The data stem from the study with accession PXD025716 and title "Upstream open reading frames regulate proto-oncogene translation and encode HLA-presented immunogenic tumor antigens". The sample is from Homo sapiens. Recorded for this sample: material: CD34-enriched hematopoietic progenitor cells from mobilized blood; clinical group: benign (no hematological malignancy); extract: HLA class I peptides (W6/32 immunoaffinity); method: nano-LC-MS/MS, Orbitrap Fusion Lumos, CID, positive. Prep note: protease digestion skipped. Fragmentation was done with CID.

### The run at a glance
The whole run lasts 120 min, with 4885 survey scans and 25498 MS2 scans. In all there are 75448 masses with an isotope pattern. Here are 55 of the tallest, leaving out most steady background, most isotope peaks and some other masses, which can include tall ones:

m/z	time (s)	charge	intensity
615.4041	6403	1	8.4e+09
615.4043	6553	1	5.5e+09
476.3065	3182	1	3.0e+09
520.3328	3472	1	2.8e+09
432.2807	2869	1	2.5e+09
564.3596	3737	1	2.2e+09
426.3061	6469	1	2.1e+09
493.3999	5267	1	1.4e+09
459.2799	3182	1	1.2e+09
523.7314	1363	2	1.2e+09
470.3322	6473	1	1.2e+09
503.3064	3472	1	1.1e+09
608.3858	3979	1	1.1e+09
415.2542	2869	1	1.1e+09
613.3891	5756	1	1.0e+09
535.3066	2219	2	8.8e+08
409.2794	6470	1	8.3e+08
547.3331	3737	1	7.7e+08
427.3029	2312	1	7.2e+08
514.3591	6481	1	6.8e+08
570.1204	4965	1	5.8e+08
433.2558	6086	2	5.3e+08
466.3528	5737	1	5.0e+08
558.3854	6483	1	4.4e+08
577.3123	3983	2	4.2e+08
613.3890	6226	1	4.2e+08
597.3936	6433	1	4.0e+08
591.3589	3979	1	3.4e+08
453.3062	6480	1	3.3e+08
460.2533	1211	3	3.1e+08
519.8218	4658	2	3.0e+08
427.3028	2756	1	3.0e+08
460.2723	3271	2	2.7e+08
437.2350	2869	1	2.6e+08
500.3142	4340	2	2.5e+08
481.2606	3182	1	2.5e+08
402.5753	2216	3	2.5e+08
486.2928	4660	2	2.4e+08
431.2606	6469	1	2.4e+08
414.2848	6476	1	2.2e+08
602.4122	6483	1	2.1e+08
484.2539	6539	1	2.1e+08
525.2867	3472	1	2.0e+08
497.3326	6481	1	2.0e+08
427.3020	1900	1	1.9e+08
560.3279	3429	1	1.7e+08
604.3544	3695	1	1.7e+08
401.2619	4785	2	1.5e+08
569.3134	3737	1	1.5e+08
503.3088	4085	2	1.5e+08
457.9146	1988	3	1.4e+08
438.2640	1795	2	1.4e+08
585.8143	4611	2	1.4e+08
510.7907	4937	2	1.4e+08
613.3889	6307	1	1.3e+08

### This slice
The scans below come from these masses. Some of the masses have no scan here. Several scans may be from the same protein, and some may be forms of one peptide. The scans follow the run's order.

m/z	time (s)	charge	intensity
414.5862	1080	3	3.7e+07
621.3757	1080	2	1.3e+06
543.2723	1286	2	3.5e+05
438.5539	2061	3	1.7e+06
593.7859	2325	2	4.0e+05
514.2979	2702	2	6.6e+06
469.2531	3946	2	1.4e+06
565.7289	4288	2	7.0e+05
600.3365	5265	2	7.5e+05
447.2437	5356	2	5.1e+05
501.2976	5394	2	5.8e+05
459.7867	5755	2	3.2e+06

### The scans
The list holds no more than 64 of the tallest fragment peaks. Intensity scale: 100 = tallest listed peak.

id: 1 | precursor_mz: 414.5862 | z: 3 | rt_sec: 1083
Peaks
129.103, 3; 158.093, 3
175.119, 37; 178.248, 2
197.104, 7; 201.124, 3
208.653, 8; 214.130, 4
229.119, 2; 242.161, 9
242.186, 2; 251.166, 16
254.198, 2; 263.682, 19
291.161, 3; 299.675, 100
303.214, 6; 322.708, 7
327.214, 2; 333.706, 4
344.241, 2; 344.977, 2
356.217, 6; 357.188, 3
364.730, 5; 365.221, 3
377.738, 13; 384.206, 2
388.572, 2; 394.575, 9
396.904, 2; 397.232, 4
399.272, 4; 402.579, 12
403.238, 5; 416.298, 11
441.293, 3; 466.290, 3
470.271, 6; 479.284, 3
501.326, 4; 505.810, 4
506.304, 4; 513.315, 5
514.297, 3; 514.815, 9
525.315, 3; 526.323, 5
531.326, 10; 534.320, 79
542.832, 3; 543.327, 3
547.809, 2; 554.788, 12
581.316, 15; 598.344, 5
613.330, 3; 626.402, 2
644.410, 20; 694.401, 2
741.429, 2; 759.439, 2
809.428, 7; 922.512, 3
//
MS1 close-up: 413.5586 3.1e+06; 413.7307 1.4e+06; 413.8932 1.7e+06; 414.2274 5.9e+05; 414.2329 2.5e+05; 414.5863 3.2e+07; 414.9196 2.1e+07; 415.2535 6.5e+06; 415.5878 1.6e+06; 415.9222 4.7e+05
Interpreted peaks: {"175.119": "y1+ +R", "303.214": "y2+ +K", "416.298": "y3+ +L", "208.653": "y3++", "531.326": "y4+ +D", "644.410": "y5+ +I", "322.708": "y5++", "759.439": "y6+ +D", "514.815": "y8++ +IR", "214.130": "b2+ +GR", "327.214": "b3+ +I", "242.161": "b4++ +R", "598.344": "b5+ +D", "299.675": "b5++", "356.217": "b6++ +I", "470.271": "b8++ +DL", "534.320": "b9++ +K", "158.093": "y1-NH3+", "399.272": "y3-NH3+", "513.315": "y4-H2O+", "514.297": "y4-NH3+", "626.402": "y5-H2O+", "741.429": "y6-H2O+", "505.810": "y8-H2O++", "506.304": "y8-NH3++", "197.104": "b2-NH3+", "466.290": "b4-NH3+", "581.316": "b5-NH3+", "291.161": "b5-NH3++", "694.401": "b6-NH3+", "809.428": "b7-NH3+", "922.512": "b8-NH3+", "525.315": "b9-H2O++", "201.124": "DI-CO internal", "229.119": "DI internal", "242.186": "LK internal"}
Matches:
1) GRIRDIDLKR | 99%
Source protein: Serine/arginine-rich splicing factor 5 (SRSF5, Q13243)

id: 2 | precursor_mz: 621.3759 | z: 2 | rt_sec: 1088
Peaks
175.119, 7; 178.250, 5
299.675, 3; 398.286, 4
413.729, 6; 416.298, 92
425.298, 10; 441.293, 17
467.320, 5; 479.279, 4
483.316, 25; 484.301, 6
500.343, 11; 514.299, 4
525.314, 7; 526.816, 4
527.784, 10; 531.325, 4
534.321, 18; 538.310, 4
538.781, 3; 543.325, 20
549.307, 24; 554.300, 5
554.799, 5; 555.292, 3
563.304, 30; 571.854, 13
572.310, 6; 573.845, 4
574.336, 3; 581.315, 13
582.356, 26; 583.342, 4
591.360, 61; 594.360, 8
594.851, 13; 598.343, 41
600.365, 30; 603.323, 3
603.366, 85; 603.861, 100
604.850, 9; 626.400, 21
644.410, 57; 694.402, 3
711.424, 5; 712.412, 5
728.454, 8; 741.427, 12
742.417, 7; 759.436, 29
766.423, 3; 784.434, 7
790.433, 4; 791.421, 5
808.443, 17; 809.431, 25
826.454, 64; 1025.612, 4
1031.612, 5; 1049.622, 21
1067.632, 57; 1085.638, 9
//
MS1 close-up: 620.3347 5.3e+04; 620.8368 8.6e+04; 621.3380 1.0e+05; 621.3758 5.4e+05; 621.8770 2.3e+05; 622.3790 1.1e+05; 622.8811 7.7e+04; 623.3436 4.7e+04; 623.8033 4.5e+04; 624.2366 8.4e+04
Same neutral mass as scan 1, at another charge and at about the same time. Shared peaks include that scan's b5+, b5++, b9++, y1+, y3+, y4+, y5+ and y6+.
Interpreted peaks: {"175.119": "y1+ +R", "416.298": "y3+ +LK", "531.325": "y4+ +D", "644.410": "y5+ +I", "759.436": "y6+ +D", "483.316": "b4+", "598.343": "b5+ +D", "299.675": "b5++", "711.424": "b6+ +I", "826.454": "b7+ +D", "413.729": "b7++", "1067.632": "b9+ +LK", "534.321": "b9++", "398.286": "y3-H2O+", "514.299": "y4-NH3+", "626.400": "y5-H2O+", "741.427": "y6-H2O+", "742.417": "y6-NH3+", "581.315": "b5-NH3+", "694.402": "b6-NH3+", "808.443": "b7-H2O+", "809.431": "b7-NH3+", "1049.622": "b9-H2O+", "525.314": "b9-H2O++"}
Matches:
1) GRIRDIDLKR | 98%
Source protein: Serine/arginine-rich splicing factor 5 (SRSF5, Q13243)

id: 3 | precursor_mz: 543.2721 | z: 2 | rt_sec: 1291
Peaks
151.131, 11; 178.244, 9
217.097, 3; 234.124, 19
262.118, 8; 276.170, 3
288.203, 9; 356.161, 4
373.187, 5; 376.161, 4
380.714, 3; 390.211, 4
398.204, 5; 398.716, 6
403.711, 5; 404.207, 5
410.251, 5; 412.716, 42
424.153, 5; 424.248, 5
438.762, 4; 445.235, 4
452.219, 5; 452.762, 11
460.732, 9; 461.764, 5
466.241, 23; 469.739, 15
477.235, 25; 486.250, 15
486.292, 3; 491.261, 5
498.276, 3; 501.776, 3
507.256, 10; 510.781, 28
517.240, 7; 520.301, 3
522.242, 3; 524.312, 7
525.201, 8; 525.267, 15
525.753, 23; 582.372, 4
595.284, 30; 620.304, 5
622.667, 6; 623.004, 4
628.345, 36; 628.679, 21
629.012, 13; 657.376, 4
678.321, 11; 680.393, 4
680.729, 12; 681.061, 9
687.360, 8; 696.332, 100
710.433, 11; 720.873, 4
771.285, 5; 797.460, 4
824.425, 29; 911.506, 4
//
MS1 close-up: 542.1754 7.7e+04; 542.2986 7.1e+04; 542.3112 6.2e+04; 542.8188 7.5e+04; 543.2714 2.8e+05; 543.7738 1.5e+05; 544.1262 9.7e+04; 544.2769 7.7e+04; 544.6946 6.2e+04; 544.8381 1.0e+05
Interpreted peaks: {"466.241": "y4+", "595.284": "y5+ +E", "696.332": "y6+ +T", "824.425": "y7+ +K", "412.716": "y7++", "486.250": "y8++ +F", "262.118": "b2+ +NF", "390.211": "b3+ +K", "491.261": "b4+ +T", "620.304": "b5+ +E", "460.732": "b8++ +GSR", "678.321": "y6-H2O+", "403.711": "y7-H2O++", "404.207": "y7-NH3++", "373.187": "b3-NH3+", "452.219": "b8-NH3++", "234.124": "a2+", "276.170": "FK internal"}
Matches:
1) NFKTEGSRF | 99%
Source protein: GTPase IMAP family member 8 (GIMAP8, Q8ND71)

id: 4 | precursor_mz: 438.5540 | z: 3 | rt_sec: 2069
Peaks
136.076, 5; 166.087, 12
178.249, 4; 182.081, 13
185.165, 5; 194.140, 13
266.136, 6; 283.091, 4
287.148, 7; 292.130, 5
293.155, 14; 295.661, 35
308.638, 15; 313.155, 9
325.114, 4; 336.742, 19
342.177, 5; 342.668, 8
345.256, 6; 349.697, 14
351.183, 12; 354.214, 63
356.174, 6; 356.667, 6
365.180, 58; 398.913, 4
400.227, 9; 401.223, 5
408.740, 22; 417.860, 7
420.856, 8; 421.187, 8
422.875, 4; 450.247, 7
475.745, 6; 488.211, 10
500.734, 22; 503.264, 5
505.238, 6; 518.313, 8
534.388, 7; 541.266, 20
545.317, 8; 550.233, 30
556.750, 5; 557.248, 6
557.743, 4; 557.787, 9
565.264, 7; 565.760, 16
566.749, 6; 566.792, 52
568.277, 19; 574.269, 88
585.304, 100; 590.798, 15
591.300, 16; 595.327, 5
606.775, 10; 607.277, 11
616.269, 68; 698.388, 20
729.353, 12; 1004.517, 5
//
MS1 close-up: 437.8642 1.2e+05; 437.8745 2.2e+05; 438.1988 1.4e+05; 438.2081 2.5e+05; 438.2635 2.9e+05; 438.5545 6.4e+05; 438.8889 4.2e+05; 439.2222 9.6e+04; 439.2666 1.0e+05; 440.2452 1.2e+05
Interpreted peaks: {"182.081": "y1+ +Y", "585.304": "y4+ +FKQ", "293.155": "y4++", "698.388": "y5+ +L", "349.697": "y5++", "488.211": "b4+", "616.269": "b5+ +Q", "308.638": "b5++", "729.353": "b6+ +L", "365.180": "b6++", "1004.517": "b8+ +FK", "566.792": "b9++ +Q", "292.130": "y2-H2O+", "568.277": "y4-NH3+", "356.174": "b6-H2O++", "356.667": "b6-NH3++", "557.787": "b9-H2O++", "136.076": "immonium Y"}
Matches:
1) RESDQLFKQY | 99%
Source protein: Tetratricopeptide repeat protein 39C (TTC39C, Q8N584)

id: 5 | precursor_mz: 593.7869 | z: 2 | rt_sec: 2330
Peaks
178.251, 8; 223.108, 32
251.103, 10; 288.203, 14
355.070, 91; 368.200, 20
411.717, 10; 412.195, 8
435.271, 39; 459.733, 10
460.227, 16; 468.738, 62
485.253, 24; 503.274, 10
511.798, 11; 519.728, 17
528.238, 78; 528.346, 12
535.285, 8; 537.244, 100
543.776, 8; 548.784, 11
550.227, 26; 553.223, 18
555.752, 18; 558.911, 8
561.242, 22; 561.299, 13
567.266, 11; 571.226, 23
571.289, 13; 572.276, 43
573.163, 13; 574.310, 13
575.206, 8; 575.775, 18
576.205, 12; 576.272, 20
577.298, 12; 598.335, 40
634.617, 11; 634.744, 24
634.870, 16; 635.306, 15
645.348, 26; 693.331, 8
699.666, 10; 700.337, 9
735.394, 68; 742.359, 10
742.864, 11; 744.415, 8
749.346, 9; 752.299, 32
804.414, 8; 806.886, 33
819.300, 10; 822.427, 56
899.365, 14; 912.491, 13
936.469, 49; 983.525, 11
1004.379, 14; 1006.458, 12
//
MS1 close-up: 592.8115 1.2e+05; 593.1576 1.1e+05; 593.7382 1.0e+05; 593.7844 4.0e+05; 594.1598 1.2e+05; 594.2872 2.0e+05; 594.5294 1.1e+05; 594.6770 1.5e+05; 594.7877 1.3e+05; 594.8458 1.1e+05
Interpreted peaks: {"288.203": "y2+ +RI", "435.271": "y3+ +F", "598.335": "y4+ +Y", "735.394": "y5+ +H", "368.200": "y5++", "822.427": "y6+ +S", "411.717": "y6++", "936.469": "y7+ +N", "468.738": "y7++", "251.103": "b2+ +SY", "752.299": "b6+", "899.365": "b7+ +F", "528.238": "b8++ +R", "804.414": "y6-H2O+", "459.733": "y7-H2O++", "460.227": "y7-NH3++", "571.226": "b5-H2O+", "519.728": "b8-NH3++", "223.108": "a2+"}
Matches:
1) SYNSHYFRI | 99%
Source protein: Toll-like receptor 8 (TLR8, Q9NR97)

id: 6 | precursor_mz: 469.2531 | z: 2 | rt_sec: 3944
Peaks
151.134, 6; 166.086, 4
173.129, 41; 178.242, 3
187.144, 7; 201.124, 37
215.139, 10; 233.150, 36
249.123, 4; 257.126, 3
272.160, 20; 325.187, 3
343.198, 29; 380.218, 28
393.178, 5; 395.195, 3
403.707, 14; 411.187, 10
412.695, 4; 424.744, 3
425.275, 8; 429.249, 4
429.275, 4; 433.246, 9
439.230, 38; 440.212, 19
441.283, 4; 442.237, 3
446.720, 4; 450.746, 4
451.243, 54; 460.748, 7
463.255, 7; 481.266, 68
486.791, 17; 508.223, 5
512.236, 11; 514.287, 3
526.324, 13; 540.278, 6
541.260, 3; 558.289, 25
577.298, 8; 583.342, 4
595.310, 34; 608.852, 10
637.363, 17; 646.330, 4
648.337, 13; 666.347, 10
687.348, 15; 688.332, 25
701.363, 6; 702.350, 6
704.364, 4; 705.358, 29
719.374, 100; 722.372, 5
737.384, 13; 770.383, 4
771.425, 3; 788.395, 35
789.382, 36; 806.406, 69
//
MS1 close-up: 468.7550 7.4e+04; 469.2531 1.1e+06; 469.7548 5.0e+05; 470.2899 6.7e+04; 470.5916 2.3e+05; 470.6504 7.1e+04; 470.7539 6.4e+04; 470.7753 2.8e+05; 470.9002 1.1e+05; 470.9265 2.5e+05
Interpreted peaks: {"233.150": "y2+ +TI", "380.218": "y3+ +F", "481.266": "y4+ +T", "595.310": "y5+ +N", "666.347": "y6+ +A", "737.384": "y7+ +A", "201.124": "b2+ +SL", "272.160": "b3+ +A", "343.198": "b4+ +A", "558.289": "b6+ +NT", "705.358": "b7+ +F", "806.406": "b8+ +T", "215.139": "y2-H2O+", "463.255": "y4-H2O+", "577.298": "y5-H2O+", "648.337": "y6-H2O+", "719.374": "y7-H2O+", "325.187": "b4-H2O+", "439.230": "b5-H2O+", "440.212": "b5-NH3+", "540.278": "b6-H2O+", "541.260": "b6-NH3+", "687.348": "b7-H2O+", "688.332": "b7-NH3+", "788.395": "b8-H2O+", "789.382": "b8-NH3+", "173.129": "a2+", "249.123": "TF internal", "257.126": "AAN internal"}
Matches:
1) SLAANTFTI | 99%
Source protein: Transcription factor BTF3 (BTF3, P20290)

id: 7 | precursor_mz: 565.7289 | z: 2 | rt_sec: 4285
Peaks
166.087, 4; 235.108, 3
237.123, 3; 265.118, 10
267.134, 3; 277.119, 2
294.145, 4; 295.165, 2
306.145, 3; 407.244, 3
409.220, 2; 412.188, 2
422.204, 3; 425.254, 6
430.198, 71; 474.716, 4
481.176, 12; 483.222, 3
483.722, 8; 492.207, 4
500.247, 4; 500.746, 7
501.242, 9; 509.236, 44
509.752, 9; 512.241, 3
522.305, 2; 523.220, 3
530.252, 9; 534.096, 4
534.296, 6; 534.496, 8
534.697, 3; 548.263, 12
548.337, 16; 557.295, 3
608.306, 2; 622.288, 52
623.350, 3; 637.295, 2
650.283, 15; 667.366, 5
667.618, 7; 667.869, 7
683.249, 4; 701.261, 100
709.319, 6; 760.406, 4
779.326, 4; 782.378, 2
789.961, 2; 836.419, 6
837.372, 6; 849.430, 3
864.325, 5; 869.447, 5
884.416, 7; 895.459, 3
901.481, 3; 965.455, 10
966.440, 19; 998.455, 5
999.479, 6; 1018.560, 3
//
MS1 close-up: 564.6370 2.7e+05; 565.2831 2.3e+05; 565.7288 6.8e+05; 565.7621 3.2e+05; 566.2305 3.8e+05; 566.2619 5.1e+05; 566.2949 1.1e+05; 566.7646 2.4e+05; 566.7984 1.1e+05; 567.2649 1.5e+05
Interpreted peaks: {"166.087": "y1+ +F", "267.134": "y2+ +T", "430.198": "y3+ +Y", "650.283": "y5+ +GY", "779.326": "y6+ +E", "481.176": "b4+", "701.261": "b6+ +GY", "864.325": "b7+ +Y", "412.188": "y3-H2O+", "683.249": "b6-H2O+"}
Matches:
1) GYMEGYYTF | 99%
Source protein: F-box only protein 3 (FBXO3, Q9UK99)
Another precursor seems to contribute: DFDMTLSRF, 2+, precursor 566.26. Ions: y3+ 409.220, y4+ 522.305, y5+ 623.350, b8+ 966.440

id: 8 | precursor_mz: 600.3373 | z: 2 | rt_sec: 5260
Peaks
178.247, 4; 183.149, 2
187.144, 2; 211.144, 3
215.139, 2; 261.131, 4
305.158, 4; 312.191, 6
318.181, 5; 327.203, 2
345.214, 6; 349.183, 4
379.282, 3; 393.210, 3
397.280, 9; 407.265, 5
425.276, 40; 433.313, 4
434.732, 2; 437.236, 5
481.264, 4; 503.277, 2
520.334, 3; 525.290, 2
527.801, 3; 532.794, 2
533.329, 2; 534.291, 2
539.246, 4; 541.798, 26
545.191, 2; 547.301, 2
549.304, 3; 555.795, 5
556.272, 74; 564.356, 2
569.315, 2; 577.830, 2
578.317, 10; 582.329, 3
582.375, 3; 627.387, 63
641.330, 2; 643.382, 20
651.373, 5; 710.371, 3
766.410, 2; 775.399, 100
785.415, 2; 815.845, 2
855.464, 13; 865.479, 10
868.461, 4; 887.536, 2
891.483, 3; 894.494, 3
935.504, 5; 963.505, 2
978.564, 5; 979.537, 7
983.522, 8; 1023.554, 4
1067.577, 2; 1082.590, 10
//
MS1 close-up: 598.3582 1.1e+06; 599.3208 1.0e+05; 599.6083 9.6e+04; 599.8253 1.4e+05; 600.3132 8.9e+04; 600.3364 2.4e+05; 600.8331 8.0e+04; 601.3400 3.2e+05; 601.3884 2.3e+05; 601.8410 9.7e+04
Interpreted peaks: {"345.214": "y3+ +QVV", "549.304": "y5+ +GF", "775.399": "y7+ +PE", "215.139": "b2+ +TL", "312.191": "b3+ +P", "425.276": "b4+ +L", "651.373": "b6+ +PE", "855.464": "b8+ +GF", "983.522": "b9+ +Q", "1082.590": "b10+ +V", "327.203": "y3-H2O+", "407.265": "b4-H2O+", "187.144": "a2+", "397.280": "a4+", "641.330": "PLPEGF internal"}
Matches:
1) TLPLPEGFQVV | 99%
Source protein: Transcriptional repressor CTCF (CTCF, P49711)

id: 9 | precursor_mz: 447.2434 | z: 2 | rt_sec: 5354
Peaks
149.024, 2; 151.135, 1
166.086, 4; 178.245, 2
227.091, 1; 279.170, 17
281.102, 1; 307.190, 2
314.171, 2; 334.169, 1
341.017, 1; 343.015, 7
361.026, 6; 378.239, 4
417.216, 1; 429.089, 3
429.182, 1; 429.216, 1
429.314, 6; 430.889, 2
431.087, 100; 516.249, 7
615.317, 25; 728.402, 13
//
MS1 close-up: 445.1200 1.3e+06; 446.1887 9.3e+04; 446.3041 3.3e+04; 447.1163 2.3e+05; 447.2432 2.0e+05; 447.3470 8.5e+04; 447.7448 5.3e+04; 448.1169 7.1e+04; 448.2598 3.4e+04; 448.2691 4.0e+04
Interpreted peaks: {"166.086": "y1+ +F", "279.170": "y2+ +L", "378.239": "y3+ +V", "314.171": "b3+ +AEI", "516.249": "b5+ +MA", "615.317": "b6+ +V", "728.402": "b7+ +L"}
Matches:
1) AEIMAVLF | 99%
Source protein: Transketolase (TKT, P29401)

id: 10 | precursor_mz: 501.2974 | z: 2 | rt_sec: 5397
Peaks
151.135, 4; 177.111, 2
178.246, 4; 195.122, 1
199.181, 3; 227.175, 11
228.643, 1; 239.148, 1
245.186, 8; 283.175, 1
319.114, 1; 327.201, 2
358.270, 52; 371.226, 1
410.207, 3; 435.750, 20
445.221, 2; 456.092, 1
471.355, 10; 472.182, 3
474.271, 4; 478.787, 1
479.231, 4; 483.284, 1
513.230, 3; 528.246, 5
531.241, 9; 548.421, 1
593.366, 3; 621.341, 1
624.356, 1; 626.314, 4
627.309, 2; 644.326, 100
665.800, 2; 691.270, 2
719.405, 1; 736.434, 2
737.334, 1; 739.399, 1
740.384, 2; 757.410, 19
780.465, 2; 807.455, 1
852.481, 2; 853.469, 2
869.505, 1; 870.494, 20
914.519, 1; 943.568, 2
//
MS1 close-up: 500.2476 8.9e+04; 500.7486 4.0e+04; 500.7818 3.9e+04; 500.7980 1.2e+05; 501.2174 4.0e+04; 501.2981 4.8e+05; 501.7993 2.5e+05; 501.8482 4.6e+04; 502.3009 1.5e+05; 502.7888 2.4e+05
Interpreted peaks: {"245.186": "y2+ +IL", "358.270": "y3+ +I", "471.355": "y4+ +L", "531.241": "b5+", "644.326": "b6+ +L", "757.410": "b7+ +I", "870.494": "b8+ +I", "227.175": "y2-H2O+", "513.230": "b5-H2O+", "626.314": "b6-H2O+", "739.399": "b7-H2O+", "740.384": "b7-NH3+", "852.481": "b8-H2O+", "853.469": "b8-NH3+"}
Matches:
1) ISENSLIIL | 35%
2) DGLSSALLIL | 30%
3) SENSLIILL | 25%

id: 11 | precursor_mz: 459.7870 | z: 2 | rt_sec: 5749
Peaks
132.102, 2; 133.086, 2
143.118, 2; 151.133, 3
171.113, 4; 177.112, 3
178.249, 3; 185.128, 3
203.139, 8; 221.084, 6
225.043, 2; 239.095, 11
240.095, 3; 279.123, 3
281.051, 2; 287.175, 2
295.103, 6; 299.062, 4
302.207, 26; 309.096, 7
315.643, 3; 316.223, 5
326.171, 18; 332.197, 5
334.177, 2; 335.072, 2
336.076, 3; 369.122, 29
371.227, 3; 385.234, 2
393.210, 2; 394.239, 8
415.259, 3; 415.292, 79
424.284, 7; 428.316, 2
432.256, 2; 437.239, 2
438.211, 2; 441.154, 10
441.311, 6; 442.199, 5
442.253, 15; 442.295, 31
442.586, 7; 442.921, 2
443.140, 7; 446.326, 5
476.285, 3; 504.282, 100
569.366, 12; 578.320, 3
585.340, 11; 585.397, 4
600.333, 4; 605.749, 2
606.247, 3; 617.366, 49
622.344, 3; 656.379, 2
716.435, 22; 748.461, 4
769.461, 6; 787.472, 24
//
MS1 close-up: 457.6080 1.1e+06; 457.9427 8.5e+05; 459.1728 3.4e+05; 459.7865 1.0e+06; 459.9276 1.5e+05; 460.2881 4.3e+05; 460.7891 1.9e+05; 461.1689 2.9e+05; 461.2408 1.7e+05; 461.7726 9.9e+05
Interpreted peaks: {"132.102": "y1+ +L", "203.139": "y2+ +A", "302.207": "y3+ +V", "415.292": "y4+ +I", "585.397": "y6+ +GL", "748.461": "y7+ +Y", "171.113": "b2+ +GL", "334.177": "b3+ +Y", "504.282": "b5+ +GL", "617.366": "b6+ +I", "716.435": "b7+ +V", "787.472": "b8+ +A", "185.128": "y2-H2O+", "769.461": "b8-H2O+", "143.118": "a2+", "476.285": "a5+"}
Matches:
1) GLYGLIVAL | 99%
Source protein: V-type proton ATPase 16 kDa proteolipid subunit c (ATP6V0C, P27449)

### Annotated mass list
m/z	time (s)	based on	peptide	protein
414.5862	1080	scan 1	GRIRDIDLKR	SRSF5
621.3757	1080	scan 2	GRIRDIDLKR	SRSF5
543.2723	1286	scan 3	NFKTEGSRF	GIMAP8
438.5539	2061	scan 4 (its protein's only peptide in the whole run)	RESDQLFKQY	TTC39C (rests on one peptide)
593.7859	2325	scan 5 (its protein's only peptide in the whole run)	SYNSHYFRI	TLR8 (rests on one peptide)
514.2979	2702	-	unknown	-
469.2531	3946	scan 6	SLAANTFTI	BTF3
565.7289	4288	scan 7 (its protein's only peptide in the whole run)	GYMEGYYTF	FBXO3 (rests on one peptide)
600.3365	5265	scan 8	TLPLPEGFQVV	CTCF
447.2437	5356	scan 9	AEIMAVLF	TKT
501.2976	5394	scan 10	ISENSLIIL (only a guess)	-
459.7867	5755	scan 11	GLYGLIVAL	ATP6V0C